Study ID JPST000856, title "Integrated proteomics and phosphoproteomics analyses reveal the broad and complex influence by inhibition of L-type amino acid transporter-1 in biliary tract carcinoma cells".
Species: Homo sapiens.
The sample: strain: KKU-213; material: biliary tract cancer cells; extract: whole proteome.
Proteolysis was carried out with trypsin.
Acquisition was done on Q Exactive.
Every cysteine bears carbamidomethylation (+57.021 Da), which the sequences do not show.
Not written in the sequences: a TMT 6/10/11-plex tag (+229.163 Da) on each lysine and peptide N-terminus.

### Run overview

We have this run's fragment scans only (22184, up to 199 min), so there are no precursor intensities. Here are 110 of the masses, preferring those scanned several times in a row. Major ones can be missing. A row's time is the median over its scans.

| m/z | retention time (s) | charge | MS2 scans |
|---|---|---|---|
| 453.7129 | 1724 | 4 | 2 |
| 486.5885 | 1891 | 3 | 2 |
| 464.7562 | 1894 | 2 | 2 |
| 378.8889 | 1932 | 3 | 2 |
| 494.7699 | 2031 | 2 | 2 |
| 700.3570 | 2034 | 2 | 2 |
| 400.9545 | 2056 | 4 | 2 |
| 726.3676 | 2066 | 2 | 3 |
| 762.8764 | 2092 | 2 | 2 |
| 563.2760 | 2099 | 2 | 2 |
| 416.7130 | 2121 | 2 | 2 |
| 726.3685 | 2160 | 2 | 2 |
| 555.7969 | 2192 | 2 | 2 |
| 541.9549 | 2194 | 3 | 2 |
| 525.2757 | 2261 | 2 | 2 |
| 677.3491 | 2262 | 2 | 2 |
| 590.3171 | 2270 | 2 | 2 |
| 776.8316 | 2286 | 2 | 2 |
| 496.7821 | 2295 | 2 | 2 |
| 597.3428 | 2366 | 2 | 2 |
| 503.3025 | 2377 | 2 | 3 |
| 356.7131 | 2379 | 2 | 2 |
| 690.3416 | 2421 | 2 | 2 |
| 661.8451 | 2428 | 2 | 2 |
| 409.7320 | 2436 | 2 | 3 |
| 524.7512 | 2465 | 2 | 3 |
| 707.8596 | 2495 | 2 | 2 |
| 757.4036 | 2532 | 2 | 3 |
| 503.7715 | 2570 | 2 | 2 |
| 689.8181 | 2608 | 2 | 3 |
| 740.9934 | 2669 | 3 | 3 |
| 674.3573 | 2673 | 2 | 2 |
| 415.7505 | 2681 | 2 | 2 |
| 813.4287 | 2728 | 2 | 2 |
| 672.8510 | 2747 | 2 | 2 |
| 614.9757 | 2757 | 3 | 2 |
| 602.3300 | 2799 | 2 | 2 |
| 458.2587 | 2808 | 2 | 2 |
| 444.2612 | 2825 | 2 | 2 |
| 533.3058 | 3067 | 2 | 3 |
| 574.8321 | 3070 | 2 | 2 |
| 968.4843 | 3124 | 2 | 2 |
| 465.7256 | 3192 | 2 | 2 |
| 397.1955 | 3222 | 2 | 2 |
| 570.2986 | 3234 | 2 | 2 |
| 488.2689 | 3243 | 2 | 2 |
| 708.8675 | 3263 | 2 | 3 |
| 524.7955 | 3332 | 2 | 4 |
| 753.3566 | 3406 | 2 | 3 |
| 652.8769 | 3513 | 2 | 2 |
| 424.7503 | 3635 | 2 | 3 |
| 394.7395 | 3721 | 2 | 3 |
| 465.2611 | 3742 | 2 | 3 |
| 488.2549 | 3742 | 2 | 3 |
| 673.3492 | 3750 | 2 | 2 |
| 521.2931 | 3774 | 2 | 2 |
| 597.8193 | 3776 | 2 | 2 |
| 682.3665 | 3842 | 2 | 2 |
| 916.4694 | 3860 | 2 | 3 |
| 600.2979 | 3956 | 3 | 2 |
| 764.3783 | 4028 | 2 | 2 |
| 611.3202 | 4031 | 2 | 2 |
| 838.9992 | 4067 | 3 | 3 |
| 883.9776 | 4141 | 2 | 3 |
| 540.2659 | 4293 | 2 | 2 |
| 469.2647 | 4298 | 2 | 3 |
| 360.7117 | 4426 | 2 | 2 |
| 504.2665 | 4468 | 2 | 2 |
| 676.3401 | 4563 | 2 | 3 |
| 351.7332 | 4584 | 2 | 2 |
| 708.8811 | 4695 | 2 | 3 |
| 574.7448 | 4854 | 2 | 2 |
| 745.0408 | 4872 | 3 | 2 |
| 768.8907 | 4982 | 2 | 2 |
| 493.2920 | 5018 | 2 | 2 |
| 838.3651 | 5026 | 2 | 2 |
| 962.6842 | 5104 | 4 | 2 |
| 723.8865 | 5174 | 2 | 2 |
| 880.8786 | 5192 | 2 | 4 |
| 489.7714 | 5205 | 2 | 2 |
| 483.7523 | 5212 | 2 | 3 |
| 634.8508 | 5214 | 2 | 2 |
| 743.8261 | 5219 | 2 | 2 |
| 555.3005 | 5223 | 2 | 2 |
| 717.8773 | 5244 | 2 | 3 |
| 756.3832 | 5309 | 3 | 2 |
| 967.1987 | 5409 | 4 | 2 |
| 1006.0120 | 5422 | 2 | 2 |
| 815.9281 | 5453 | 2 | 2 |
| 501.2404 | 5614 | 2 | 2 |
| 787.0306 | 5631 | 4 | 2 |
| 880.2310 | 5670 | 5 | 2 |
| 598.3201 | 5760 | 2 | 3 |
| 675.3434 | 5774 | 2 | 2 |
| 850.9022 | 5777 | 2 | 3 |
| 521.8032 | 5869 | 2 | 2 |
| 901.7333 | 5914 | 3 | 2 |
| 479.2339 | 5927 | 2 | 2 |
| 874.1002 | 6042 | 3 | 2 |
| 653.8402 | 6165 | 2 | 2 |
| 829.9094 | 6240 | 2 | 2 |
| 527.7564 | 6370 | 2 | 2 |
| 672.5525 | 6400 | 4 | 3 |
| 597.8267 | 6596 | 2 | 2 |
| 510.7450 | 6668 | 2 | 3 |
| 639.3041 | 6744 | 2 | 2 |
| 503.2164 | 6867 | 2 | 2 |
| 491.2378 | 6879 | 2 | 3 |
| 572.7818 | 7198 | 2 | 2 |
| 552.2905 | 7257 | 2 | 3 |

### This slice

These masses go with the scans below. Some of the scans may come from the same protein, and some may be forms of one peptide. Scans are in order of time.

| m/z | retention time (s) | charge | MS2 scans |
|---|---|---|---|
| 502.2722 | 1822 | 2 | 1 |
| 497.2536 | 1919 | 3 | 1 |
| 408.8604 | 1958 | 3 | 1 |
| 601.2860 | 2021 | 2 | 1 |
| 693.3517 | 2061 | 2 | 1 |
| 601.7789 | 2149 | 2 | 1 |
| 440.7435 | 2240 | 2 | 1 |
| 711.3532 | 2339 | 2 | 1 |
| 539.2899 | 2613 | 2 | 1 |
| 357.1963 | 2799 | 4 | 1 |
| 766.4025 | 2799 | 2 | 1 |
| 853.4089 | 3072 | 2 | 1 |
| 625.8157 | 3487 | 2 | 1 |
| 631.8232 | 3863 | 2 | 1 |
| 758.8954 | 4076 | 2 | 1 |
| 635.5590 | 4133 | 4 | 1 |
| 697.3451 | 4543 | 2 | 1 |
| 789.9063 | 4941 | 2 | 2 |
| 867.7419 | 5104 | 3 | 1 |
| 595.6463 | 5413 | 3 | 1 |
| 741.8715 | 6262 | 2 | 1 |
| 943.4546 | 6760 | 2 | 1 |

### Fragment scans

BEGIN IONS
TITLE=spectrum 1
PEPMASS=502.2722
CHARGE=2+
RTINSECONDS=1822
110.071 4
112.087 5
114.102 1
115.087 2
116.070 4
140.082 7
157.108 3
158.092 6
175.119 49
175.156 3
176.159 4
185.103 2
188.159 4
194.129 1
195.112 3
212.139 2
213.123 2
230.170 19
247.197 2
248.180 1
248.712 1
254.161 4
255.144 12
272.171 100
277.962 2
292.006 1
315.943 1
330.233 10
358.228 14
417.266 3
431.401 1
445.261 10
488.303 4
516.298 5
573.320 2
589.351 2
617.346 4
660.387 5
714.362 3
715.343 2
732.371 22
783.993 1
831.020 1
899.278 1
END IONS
Proposed sequence: QSATDPR
Posterior probability: 99%
Ion assignments:
272.17	y(2)
175.12	y(1)
732.37	b(5)
230.17	tag ion
358.23	b(1)
255.14	y(2)-NH3
445.26	b(2)
330.23	a(1)
158.09	y(1)-NH3
112.09	immonium R-NH3
516.30	b(3)
254.16	y(2)-H2O
617.35	b(4)
488.30	a(3)
417.27	a(2)
714.36	b(5)-H2O
157.11	y(1)-H2O
589.35	a(4)
715.34	b(5)-NH3

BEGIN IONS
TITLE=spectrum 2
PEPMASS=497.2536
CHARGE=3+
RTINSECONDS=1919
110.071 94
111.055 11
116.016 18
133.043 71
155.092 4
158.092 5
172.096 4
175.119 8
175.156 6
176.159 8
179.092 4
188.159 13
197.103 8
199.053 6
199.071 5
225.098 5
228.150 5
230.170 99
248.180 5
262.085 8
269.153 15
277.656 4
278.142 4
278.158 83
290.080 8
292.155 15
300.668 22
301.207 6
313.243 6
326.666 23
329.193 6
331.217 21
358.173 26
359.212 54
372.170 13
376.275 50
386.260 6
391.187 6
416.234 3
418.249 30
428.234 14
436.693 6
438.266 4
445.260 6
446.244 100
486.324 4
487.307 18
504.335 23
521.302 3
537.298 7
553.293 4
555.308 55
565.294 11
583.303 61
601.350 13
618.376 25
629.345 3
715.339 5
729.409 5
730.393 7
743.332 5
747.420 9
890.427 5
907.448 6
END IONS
Proposed sequence: ESHCENQK
Posterior probability: 99%
Ion assignments:
446.24	b(2)
230.17	tag ion
110.07	immonium H
133.04	immonium C(cam)
583.30	b(3)
555.31	a(3)
359.21	b(1)
376.28	y(1)
418.25	a(2)
618.38	y(3)
504.34	y(2)
331.22	a(1)
487.31	y(2)-NH3
292.16	b(3)²⁺
428.23	b(2)-H2O
372.17	b(4)²⁺
601.35	y(3)-NH3
565.29	b(3)-H2O
747.42	y(4)
262.09	internal CE-CO
197.10	internal SH-CO
290.08	internal CE
730.39	y(4)-NH3
907.45	y(5)
436.69	b(5)²⁺
890.43	y(5)-NH3
743.33	b(4)
225.10	internal SH
715.34	a(4)
729.41	y(4)-H2O
486.32	y(2)-H2O

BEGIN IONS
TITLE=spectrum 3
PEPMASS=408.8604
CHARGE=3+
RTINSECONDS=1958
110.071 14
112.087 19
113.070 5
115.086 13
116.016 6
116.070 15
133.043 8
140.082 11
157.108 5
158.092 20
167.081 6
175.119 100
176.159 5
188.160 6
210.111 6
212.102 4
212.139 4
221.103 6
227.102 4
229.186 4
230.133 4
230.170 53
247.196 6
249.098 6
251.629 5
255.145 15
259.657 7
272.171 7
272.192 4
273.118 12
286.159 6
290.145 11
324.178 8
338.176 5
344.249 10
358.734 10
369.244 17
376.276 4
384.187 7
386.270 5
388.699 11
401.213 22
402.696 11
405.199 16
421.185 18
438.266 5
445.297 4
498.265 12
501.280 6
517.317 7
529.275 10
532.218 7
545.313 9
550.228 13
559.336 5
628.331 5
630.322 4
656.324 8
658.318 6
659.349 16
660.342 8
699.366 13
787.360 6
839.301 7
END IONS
Proposed sequence: RCEEMDR
Posterior probability: 99%
Ion assignments:
175.12	y(1)
230.17	tag ion
158.09	y(1)-NH3
112.09	immonium R-NH3
421.19	y(3)
550.23	y(4)
273.12	y(2)-NH3
290.15	y(2)
402.70	b(4)²⁺
529.28	b(2)-NH3
133.04	immonium C(cam)
532.22	y(4)-H2O
839.30	y(6)
658.32	b(3)-NH3
787.36	b(4)-NH3
386.27	b(1)
338.18	b(3)²⁺
157.11	y(1)-H2O

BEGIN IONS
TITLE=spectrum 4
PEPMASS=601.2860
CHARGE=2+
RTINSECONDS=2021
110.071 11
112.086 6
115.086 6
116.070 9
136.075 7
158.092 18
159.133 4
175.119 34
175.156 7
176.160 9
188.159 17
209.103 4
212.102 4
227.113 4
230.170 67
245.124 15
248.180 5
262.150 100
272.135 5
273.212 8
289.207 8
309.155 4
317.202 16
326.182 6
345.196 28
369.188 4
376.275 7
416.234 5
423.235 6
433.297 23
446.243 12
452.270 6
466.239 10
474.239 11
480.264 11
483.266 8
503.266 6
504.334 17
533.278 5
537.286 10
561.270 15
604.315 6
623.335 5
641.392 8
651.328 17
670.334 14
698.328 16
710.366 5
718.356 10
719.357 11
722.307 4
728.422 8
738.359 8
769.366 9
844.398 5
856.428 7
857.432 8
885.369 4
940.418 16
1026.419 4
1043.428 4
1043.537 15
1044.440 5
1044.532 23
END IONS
Proposed sequence: SYGNSSDSR
Posterior probability: 99%
Ion assignments:
262.15	y(2)
230.17	tag ion
175.12	y(1)
158.09	y(1)-NH3
651.33	b(4)
940.42	b(7)
317.20	b(1)
245.12	y(2)-NH3
480.26	b(2)
537.29	b(3)
289.21	a(1)
738.36	b(5)
136.08	immonium Y
452.27	a(2)
112.09	immonium R-NH3
710.37	a(5)
623.34	a(4)
885.37	y(8)
722.31	y(7)
Looks chimeric with: DASTNPPNR (2+), giving b(2) 416.23, y(4) 483.27, b(3) 503.27, b(4) 604.32, b(5) 718.36, y(8) 856.43

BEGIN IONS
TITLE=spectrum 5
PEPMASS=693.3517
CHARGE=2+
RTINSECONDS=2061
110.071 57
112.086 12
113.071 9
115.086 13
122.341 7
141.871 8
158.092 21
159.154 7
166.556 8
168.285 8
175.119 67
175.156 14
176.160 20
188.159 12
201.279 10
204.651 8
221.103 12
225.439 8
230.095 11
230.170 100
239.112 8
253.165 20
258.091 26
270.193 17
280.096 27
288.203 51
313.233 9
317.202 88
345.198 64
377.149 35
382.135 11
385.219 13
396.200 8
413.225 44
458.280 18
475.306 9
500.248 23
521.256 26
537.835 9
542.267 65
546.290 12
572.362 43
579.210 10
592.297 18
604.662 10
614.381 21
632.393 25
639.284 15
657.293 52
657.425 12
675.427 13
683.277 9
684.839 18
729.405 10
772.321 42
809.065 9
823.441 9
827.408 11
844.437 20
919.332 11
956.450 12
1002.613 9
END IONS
Proposed sequence: DLRN(deam)DEHTR
Posterior probability: 99%
Ion assignments:
230.17	tag ion
317.20	a(1)
175.12	y(1)
542.27	y(4)
345.20	b(1)
110.07	immonium H
657.29	y(5)
413.23	y(3)
772.32	y(6)
521.26	y(8)²⁺
500.25	internal LRN(deam)D
614.38	b(3)
158.09	y(1)-NH3
844.44	b(5)
684.84	precursor-NH3²⁺
458.28	b(2)
270.19	internal LR
639.28	y(5)-H2O
385.22	internal LRN(deam)
112.09	immonium R-NH3
221.10	internal HT-H2O
956.45	b(6)-NH3
382.14	internal DEH
827.41	b(5)-NH3
729.41	b(4)
396.20	y(3)-NH3
239.11	internal HT

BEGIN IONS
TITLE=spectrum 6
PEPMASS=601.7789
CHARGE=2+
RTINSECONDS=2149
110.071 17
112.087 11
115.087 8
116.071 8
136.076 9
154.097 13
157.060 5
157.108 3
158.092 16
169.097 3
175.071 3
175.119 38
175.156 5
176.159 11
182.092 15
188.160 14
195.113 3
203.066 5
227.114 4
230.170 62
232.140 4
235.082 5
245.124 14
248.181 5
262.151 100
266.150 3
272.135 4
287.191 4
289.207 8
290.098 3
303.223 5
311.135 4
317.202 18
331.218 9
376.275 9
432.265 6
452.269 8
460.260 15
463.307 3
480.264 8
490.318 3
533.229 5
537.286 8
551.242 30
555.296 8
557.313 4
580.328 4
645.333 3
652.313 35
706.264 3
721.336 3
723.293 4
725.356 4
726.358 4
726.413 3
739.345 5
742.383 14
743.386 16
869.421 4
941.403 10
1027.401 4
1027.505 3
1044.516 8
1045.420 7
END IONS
Against scan 4, this peptide measures about 0.99 Da heavier. The peaks in common include that scan's b(1), b(2), b(3), y(1) and y(2). Moved by the same mass: scan 4's b(4) to 652.31, b(5) to 739.35, b(7) to 941.40, y(7) to 723.29.
Proposed sequence: SYGN(deam)SSDSR
Posterior probability: 99%
Ion assignments:
262.15	y(2)
230.17	tag ion
175.12	y(1)
652.31	b(4)
551.24	y(5)
317.20	b(1)
158.09	y(1)-NH3
245.12	y(2)-NH3
112.09	immonium R-NH3
941.40	b(7)
136.08	immonium Y
537.29	b(3)
289.21	a(1)
452.27	a(2)
480.26	b(2)
739.35	b(5)
533.23	y(5)-H2O
203.07	internal N(deam)S
157.06	internal SS-H2O
723.29	y(7)
706.26	y(7)-NH3
721.34	b(5)-H2O
157.11	y(1)-H2O
175.07	internal SS
290.10	internal N(deam)SS

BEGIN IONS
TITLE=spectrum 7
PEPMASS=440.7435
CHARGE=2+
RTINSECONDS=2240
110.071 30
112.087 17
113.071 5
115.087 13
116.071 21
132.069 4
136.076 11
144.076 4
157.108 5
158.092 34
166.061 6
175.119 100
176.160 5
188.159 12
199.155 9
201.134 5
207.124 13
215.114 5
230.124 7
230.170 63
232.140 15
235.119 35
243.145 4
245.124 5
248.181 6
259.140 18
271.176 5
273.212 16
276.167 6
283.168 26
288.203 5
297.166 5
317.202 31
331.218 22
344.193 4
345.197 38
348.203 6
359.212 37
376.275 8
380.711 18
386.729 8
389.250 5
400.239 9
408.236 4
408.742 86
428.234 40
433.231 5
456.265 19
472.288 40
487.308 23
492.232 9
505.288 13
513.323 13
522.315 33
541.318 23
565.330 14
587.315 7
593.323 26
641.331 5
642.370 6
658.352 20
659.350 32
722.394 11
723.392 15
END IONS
Proposed sequence: no confident match

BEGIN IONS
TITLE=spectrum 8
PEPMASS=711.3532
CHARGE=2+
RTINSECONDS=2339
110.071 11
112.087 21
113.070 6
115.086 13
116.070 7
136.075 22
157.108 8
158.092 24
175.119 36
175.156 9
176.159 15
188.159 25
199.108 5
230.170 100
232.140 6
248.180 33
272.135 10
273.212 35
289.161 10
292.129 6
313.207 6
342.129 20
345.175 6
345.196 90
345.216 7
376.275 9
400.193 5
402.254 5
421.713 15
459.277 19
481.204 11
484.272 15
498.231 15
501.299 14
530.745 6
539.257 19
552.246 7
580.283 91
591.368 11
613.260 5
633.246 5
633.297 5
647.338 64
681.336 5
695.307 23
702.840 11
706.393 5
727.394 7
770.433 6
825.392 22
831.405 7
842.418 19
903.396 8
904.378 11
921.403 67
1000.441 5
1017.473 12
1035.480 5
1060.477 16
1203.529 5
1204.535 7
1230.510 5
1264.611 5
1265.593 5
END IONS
Proposed sequence: N(deam)RPEDYQGGR
Posterior probability: 99%
Ion assignments:
230.17	tag ion
580.28	y(5)
345.20	b(1)
921.40	y(8)
175.12	y(1)
158.09	y(1)-NH3
695.31	y(6)
825.39	b(5)-NH3
136.08	immonium Y
112.09	immonium R-NH3
342.13	internal PED
842.42	b(5)
539.26	y(9)²⁺
1060.48	y(9)-NH3
421.71	b(5)²⁺
484.27	b(2)-NH3
498.23	internal RPED
501.30	b(2)
904.38	y(8)-NH3
702.84	precursor-NH3²⁺
272.14	y(3)-NH3
289.16	y(3)
157.11	y(1)-H2O
903.40	y(8)-H2O
727.39	b(4)
292.13	internal YQ
530.75	y(9)-NH3²⁺
232.14	y(2)
400.19	y(4)-NH3
633.25	internal PEDYQ

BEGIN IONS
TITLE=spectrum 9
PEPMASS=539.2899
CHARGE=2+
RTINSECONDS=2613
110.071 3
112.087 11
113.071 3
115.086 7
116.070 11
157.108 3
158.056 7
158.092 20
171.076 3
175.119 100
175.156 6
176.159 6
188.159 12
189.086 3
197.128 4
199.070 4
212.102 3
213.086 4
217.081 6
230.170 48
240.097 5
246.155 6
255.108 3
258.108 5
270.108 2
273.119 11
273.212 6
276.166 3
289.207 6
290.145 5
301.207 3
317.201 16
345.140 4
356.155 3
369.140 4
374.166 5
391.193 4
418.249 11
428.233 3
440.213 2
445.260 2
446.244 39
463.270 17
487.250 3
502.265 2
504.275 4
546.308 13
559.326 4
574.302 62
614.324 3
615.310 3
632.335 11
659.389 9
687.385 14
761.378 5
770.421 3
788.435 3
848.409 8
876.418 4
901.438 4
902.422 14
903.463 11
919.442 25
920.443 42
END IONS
Proposed sequence: SEQLTDR
Posterior probability: 99%
Ion assignments:
175.12	y(1)
574.30	b(3)
230.17	tag ion
446.24	b(2)
158.09	y(1)-NH3
317.20	b(1)
687.39	b(4)
546.31	a(3)
273.12	y(2)-NH3
632.34	y(5)
112.09	immonium R-NH3
418.25	a(2)
903.46	b(6)
659.39	a(4)
217.08	internal TD
289.21	a(1)
258.11	internal EQ
290.15	y(2)
374.17	y(3)-NH3
240.10	internal EQ-H2O
761.38	y(6)
504.28	y(4)
391.19	y(3)
199.07	internal TD-H2O
189.09	internal TD-CO
615.31	y(5)-NH3
487.25	y(4)-NH3
788.44	b(5)
770.42	b(5)-H2O
428.23	b(2)-H2O
157.11	y(1)-H2O
614.32	y(5)-H2O

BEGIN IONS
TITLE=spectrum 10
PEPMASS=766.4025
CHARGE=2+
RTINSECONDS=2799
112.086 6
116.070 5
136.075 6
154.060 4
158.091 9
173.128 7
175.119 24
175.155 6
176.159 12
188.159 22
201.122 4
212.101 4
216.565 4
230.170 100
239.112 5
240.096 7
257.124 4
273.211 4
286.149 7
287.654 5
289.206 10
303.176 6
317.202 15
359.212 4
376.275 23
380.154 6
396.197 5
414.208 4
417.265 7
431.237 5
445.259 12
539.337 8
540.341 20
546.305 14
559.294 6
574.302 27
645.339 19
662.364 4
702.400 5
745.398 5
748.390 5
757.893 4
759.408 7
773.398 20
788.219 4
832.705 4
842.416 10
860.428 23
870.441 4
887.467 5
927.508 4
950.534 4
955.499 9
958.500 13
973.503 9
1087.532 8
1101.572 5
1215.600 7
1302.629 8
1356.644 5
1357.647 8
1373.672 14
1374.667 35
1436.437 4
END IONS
Proposed sequence: SQEAQSLQQQR
Posterior probability: 99%
Ion assignments:
230.17	tag ion
574.30	b(3)
175.12	y(1)
860.43	b(6)
773.40	b(5)
645.34	b(4)
317.20	b(1)
546.31	a(3)
958.50	y(8)
445.26	b(2)
842.42	b(6)-H2O
289.21	a(1)
955.50	b(7)-H2O
158.09	y(1)-NH3
973.50	b(7)
759.41	y(6)
417.27	a(2)
173.13	internal SL-CO
286.15	y(2)-NH3
1215.60	y(10)
303.18	y(2)
112.09	immonium R-NH3
559.29	y(4)
431.24	y(3)
887.47	y(7)
745.40	a(5)
1101.57	b(8)
757.89	precursor-NH3²⁺
870.44	y(7)-NH3
257.12	internal QQ
201.12	internal SL
414.21	y(3)-NH3

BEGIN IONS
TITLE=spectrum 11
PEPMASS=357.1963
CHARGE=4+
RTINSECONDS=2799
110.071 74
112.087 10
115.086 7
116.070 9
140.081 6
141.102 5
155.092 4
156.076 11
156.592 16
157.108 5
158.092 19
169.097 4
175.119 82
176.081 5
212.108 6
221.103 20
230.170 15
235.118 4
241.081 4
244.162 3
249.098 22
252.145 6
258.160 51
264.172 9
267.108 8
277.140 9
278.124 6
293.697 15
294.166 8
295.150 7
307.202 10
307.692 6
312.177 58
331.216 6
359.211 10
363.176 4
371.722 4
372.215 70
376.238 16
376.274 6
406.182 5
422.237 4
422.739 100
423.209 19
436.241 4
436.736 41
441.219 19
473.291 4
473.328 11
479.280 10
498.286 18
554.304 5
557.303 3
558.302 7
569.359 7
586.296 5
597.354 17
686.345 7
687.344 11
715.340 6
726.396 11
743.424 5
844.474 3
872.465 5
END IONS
Proposed sequence: ERVEELEHR
Posterior probability: 99%
Ion assignments:
175.12	y(1)
110.07	immonium H
372.22	b(4)²⁺
312.18	y(2)
258.16	b(2)²⁺
436.74	b(5)²⁺
249.10	internal EH-H2O
441.22	y(3)
423.21	y(3)-H2O
158.09	y(1)-NH3
498.29	b(2)-NH3
597.35	b(3)-NH3
156.59	y(2)²⁺
230.17	tag ion
726.40	b(4)-NH3
112.09	immonium R-NH3
359.21	b(1)
267.11	internal EH
294.17	y(2)-H2O
295.15	y(2)-NH3
307.69	b(3)²⁺
212.11	y(3)-H2O²⁺
331.22	a(1)
743.42	b(4)
157.11	y(1)-H2O
872.47	b(5)
554.30	y(4)
844.47	a(5)

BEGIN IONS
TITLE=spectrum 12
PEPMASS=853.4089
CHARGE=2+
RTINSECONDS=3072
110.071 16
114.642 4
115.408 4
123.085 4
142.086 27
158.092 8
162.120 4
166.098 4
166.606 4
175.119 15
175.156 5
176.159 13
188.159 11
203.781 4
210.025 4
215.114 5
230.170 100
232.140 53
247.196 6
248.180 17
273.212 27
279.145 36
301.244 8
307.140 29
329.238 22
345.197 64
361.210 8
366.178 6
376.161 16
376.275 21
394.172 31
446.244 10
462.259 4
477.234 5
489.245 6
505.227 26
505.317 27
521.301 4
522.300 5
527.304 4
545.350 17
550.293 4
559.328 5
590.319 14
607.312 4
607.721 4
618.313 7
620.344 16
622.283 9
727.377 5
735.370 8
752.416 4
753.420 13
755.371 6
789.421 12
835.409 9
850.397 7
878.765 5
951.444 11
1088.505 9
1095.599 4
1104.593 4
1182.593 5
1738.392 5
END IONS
Proposed sequence: N(deam)CIHTDDDEK
Posterior probability: 99%
Ion assignments:
230.17	tag ion
345.20	b(1)
505.32	y(2)
505.23	b(2)
376.28	y(1)
110.07	immonium H
620.34	y(3)
590.32	a(3)
951.44	y(6)
1088.51	y(7)
735.37	y(4)
850.40	y(5)
618.31	b(3)
755.37	b(4)
477.23	a(2)
727.38	a(4)

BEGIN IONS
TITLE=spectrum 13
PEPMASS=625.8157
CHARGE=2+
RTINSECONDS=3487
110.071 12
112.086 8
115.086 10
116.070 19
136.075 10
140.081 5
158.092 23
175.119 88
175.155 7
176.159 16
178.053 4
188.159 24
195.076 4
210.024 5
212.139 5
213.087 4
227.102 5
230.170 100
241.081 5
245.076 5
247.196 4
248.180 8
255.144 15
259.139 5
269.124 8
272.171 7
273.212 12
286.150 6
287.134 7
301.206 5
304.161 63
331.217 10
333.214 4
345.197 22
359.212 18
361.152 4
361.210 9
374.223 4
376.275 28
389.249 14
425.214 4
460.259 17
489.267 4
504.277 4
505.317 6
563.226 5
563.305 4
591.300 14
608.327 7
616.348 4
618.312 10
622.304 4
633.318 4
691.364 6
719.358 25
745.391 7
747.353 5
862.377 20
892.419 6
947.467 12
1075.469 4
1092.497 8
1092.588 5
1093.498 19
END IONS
Proposed sequence: ETMQIDER
Posterior probability: 99%
Ion assignments:
230.17	tag ion
175.12	y(1)
304.16	y(2)
719.36	b(4)
158.09	y(1)-NH3
359.21	b(1)
460.26	b(2)
591.30	b(3)
947.47	b(6)
331.22	a(1)
112.09	immonium R-NH3
287.13	y(2)-NH3
286.15	y(2)-H2O
691.36	a(4)
892.42	y(7)
361.15	internal TMQ
563.31	a(3)

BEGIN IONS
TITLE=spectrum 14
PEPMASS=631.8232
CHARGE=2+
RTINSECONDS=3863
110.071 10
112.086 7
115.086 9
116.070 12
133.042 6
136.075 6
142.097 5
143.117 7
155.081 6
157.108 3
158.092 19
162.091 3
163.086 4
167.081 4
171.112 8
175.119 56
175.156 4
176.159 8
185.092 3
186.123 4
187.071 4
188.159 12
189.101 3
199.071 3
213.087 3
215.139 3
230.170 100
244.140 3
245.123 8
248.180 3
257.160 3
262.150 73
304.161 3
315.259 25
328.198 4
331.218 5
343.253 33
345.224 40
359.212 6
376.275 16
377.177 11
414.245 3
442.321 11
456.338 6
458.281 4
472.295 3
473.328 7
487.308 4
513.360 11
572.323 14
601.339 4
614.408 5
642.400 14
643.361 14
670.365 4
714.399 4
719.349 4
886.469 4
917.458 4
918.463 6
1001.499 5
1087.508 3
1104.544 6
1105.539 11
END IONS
Proposed sequence: ILGEEDN(deam)SR
Posterior probability: 99%
Ion assignments:
230.17	tag ion
262.15	y(2)
175.12	y(1)
343.25	b(1)
315.26	a(1)
158.09	y(1)-NH3
642.40	b(4)
513.36	b(3)
377.18	y(3)
245.12	y(2)-NH3
112.09	immonium R-NH3
456.34	b(2)
1001.50	b(7)
614.41	a(4)
886.47	b(6)
244.14	y(2)-H2O
157.11	y(1)-H2O

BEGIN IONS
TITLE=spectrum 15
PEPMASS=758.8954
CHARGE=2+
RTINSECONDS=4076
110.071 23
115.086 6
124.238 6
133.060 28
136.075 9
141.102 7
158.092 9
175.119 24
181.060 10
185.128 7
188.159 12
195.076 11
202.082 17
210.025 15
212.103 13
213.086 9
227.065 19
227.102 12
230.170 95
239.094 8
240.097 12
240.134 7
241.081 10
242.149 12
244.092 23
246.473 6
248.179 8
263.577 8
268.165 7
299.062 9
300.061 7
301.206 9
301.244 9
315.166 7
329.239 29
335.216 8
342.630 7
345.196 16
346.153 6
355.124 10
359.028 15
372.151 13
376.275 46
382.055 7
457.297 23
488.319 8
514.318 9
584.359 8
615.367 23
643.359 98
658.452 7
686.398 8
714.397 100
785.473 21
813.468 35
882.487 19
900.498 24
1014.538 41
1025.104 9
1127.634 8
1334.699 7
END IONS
Proposed sequence: VQGEAVSNIQEN
Posterior probability: 99%
Ion assignments:
714.40	b(5)
643.36	b(4)
230.17	tag ion
1014.54	b(8)
813.47	b(6)
329.24	b(1)
133.06	y(1)
900.50	b(7)
457.30	b(2)
615.37	a(4)
244.09	y(2)-H2O
785.47	a(6)
882.49	b(7)-H2O
202.08	internal SN
372.15	y(3)-H2O
242.15	internal IQ
514.32	b(3)
301.24	a(1)
686.40	a(5)
1127.63	b(9)
315.17	internal SNI

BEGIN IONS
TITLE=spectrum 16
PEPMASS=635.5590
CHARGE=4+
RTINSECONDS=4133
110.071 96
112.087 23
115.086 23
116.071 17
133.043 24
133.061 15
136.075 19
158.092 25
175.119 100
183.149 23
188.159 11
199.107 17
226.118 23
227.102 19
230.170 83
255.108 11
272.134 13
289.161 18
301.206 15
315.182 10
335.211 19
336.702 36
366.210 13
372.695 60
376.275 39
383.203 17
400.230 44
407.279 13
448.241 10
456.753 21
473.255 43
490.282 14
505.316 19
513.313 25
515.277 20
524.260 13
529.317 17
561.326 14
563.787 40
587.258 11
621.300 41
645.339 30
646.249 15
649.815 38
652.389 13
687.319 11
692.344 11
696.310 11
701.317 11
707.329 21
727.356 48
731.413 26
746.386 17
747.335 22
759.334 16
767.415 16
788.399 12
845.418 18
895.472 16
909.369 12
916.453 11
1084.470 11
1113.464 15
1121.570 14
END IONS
Proposed sequence: AGDRDPLGN(deam)DCPEQDRLPQR
Posterior probability: 98%
Ion assignments:
175.12	y(1)
230.17	tag ion
372.70	b(5)²⁺
727.36	b(5)-NH3
400.23	y(3)
473.26	b(3)
621.30	b(10)²⁺
563.79	b(9)²⁺
649.82	y(10)²⁺
513.31	y(4)
158.09	y(1)-NH3
133.04	immonium C(cam)
112.09	immonium R-NH3
226.12	internal PQ
456.75	y(7)²⁺
707.33	y(11)²⁺
227.10	internal PE
335.21	y(5)²⁺
383.20	y(3)-NH3
199.11	internal PE-CO
767.42	y(6)-NH3
895.47	y(7)-NH3
301.21	b(1)
1121.57	y(9)-NH3
652.39	y(5)-NH3
272.13	internal DR
701.32	b(11)²⁺
448.24	y(7)-NH3²⁺
315.18	b(4)²⁺

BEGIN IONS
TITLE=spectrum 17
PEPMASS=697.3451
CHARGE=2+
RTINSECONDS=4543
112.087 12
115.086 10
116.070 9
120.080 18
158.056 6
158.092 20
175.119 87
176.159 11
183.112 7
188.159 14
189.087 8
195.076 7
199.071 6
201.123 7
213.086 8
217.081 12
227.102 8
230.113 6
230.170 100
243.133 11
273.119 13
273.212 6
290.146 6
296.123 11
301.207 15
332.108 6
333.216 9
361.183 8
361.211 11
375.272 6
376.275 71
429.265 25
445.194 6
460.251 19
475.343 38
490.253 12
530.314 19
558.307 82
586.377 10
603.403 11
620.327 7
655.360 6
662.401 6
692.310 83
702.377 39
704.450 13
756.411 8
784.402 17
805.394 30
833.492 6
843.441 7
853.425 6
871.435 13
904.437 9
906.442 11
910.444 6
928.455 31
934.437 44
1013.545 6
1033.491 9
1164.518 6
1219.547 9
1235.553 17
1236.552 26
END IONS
Proposed sequence: MESDLEVADR
Posterior probability: 99%
Ion assignments:
230.17	tag ion
175.12	y(1)
692.31	b(4)
934.44	b(6)
702.38	y(6)
805.39	b(5)
158.09	y(1)-NH3
460.25	y(4)
273.12	y(2)-NH3
490.25	b(2)
112.09	immonium R-NH3
361.21	b(1)
906.44	a(6)
904.44	y(8)
333.22	a(1)
361.18	y(3)
445.19	internal ESDL
332.11	internal ESD
290.15	y(2)
Looks chimeric with: AQEPESGLSEETQVK (3+), giving y(1) 376.28, b(2) 429.27, y(2) 475.34, b(3) 558.31, y(3) 603.40, b(4) 655.36, y(4) 704.45, b(5) 784.40, y(5) 833.49, b(6) 871.44, b(7) 928.46

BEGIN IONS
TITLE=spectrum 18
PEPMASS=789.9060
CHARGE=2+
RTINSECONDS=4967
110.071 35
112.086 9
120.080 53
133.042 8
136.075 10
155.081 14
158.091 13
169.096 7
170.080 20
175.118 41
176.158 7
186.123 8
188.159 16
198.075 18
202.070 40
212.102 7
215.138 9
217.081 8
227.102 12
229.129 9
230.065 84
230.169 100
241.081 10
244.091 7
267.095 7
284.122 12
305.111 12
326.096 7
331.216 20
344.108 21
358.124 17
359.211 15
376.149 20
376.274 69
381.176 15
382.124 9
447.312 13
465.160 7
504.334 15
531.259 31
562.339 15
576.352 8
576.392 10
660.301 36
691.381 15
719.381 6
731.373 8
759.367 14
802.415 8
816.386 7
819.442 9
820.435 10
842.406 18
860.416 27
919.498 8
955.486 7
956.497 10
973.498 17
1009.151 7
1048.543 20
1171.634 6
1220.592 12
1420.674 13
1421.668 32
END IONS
Proposed sequence: EGDEVTLICSAR
Posterior probability: 99%
Ion assignments:
230.17	tag ion
175.12	y(1)
660.30	b(4)
531.26	b(3)
860.42	b(6)
1048.54	y(9)
331.22	a(1)
842.41	b(6)-H2O
973.50	b(7)
359.21	b(1)
759.37	b(5)
158.09	y(1)-NH3
1220.59	y(11)
820.44	y(7)
229.13	y(2)-NH3
112.09	immonium R-NH3
133.04	immonium C(cam)
731.37	a(5)
802.42	y(7)-H2O
919.50	y(8)
955.49	b(7)-H2O
719.38	y(6)

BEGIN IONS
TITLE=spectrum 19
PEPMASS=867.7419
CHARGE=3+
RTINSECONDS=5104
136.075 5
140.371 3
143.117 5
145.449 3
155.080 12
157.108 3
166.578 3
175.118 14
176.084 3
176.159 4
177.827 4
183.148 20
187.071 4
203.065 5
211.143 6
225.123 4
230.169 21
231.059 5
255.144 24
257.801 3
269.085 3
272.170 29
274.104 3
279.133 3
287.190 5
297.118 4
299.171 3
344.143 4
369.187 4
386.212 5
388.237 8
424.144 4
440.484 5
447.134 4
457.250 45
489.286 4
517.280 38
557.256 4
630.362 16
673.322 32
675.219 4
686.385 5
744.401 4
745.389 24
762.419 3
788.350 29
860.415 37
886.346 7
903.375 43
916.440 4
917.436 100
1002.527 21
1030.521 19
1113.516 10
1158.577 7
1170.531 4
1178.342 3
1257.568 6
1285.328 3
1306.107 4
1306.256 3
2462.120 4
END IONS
Proposed sequence: GTELDDGIQADSGPIN(deam)DTDANPR
Posterior probability: 99%
Ion assignments:
917.44	b(7)
457.25	y(4)
903.38	y(8)
517.28	b(3)
860.42	b(6)
673.32	y(6)
788.35	y(7)
272.17	y(2)
255.14	y(2)-NH3
745.39	b(5)
230.17	tag ion
1002.53	a(8)
183.15	internal PI-CO
1030.52	b(8)
630.36	b(4)
175.12	y(1)
155.08	internal GP
1113.52	y(10)
388.24	b(2)
886.35	y(8)-NH3
1158.58	b(9)
1257.57	y(12)
211.14	internal PI
231.06	internal DD
203.07	internal DS
386.21	y(3)
287.19	b(1)
1170.53	y(11)
187.07	internal AD
369.19	y(3)-NH3
489.29	a(3)
447.13	internal N(deam)DTD
344.14	internal LDD
557.26	y(10)²⁺
274.10	internal ADS
299.17	internal GIQ
157.11	y(1)-H2O

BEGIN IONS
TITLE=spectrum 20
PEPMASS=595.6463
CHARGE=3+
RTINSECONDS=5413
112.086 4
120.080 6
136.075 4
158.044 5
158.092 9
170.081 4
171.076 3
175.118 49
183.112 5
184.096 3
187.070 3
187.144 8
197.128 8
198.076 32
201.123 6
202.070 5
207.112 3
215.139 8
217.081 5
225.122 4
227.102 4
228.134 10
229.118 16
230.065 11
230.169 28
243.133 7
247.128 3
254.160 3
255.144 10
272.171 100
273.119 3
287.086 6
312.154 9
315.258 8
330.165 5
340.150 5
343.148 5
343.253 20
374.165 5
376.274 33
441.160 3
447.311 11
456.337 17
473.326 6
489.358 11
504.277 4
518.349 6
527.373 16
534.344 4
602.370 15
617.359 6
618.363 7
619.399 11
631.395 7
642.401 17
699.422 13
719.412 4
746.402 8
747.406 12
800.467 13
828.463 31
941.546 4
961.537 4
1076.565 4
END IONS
Proposed sequence: ILAN(deam)GEIVQDDDPR
Posterior probability: 99%
Ion assignments:
272.17	y(2)
175.12	y(1)
828.46	b(6)
230.17	tag ion
343.25	b(1)
642.40	b(4)
456.34	b(2)
527.37	b(3)
699.42	b(5)
800.47	a(6)
255.14	y(2)-NH3
228.13	internal VQ
158.09	y(1)-NH3
315.26	a(1)
215.14	internal EI-CO
243.13	internal EI
941.55	b(7)
225.12	internal EI-H2O
112.09	immonium R-NH3
254.16	y(2)-H2O
187.07	internal AN(deam)

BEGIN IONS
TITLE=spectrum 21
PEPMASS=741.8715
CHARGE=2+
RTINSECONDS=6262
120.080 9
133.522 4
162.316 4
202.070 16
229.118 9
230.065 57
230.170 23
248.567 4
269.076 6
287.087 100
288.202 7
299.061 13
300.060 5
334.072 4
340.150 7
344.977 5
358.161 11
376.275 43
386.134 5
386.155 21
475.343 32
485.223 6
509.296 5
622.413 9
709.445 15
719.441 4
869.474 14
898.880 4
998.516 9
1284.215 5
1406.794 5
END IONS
Proposed sequence: no confident match

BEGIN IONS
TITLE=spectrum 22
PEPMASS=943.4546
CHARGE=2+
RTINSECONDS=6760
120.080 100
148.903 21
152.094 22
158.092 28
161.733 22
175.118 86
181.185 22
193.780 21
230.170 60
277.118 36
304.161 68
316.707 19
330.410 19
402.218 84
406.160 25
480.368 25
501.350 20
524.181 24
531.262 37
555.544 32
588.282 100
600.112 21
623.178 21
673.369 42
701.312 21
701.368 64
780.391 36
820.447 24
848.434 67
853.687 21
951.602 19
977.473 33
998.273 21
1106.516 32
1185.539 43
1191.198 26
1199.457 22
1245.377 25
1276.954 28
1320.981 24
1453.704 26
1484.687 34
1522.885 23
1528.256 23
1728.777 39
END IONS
Proposed sequence: GDEGIFEESFIEER
Posterior probability: 99%
Ion assignments:
120.08	immonium F
588.28	b(4)
175.12	y(1)
402.22	b(2)
304.16	y(2)
848.43	b(6)
701.37	b(5)
230.17	tag ion
1185.54	y(9)
673.37	a(5)
531.26	b(3)
277.12	internal FE
780.39	y(6)
1484.69	y(12)
977.47	b(7)
1106.52	b(8)
158.09	y(1)-NH3
1453.70	b(11)
406.16	internal FEE

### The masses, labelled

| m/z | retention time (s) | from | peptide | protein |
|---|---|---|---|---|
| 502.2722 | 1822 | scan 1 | QSATDPR | MCM4 |
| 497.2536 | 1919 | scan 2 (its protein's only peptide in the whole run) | ESHCENQK | BRD1 (rests on one peptide) |
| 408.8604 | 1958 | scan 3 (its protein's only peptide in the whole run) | RCEEMDR | ATP6V0A1 (rests on one peptide) |
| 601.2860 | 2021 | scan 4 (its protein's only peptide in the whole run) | SYGNSSDSR | SELENOK (rests on one peptide) |
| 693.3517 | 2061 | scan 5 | DLRN(deam)DEHTR | RHOA |
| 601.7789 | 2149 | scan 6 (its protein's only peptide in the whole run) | SYGN(deam)SSDSR | SELENOK (rests on one peptide) |
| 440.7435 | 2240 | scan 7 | unassigned | - |
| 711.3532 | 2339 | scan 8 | N(deam)RPEDYQGGR | PDIA6 |
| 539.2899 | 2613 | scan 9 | SEQLTDR | GPD2 |
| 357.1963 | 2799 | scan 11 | ERVEELEHR | GOLGA2 |
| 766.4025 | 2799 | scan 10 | SQEAQSLQQQR | GOLGA2 |
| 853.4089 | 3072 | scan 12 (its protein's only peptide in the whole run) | N(deam)CIHTDDDEK | SQOR (rests on one peptide) |
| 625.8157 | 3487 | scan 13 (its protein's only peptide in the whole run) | ETMQIDER | SLU7 (rests on one peptide) |
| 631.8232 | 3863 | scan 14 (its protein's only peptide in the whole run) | ILGEEDN(deam)SR | SERPINB8 (rests on one peptide) |
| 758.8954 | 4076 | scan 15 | VQGEAVSNIQEN | NACA (or a close relative) |
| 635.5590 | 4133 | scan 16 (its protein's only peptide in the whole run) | AGDRDPLGN(deam)DCPEQDRLPQR | UBIAD1 (rests on one peptide) |
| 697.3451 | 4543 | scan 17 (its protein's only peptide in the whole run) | MESDLEVADR | SNAP47 (rests on one peptide) |
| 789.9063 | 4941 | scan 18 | EGDEVTLICSAR | BCAM |
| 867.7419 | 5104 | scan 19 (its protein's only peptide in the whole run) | GTELDDGIQADSGPIN(deam)DTDANPR | CASP7 (rests on one peptide) |
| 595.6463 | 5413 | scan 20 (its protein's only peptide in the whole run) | ILAN(deam)GEIVQDDDPR | FAM241B (rests on one peptide) |
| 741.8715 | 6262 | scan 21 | unassigned | - |
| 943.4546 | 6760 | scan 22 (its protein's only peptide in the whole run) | GDEGIFEESFIEER | SNX12 (rests on one peptide) |

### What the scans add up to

- Scans 10 and 11: 2 peptides of Golgin subfamily A member 2 (GOLGA2, Q08379). These scans cover residues 602-612 and 824-832 of its 1002 residues.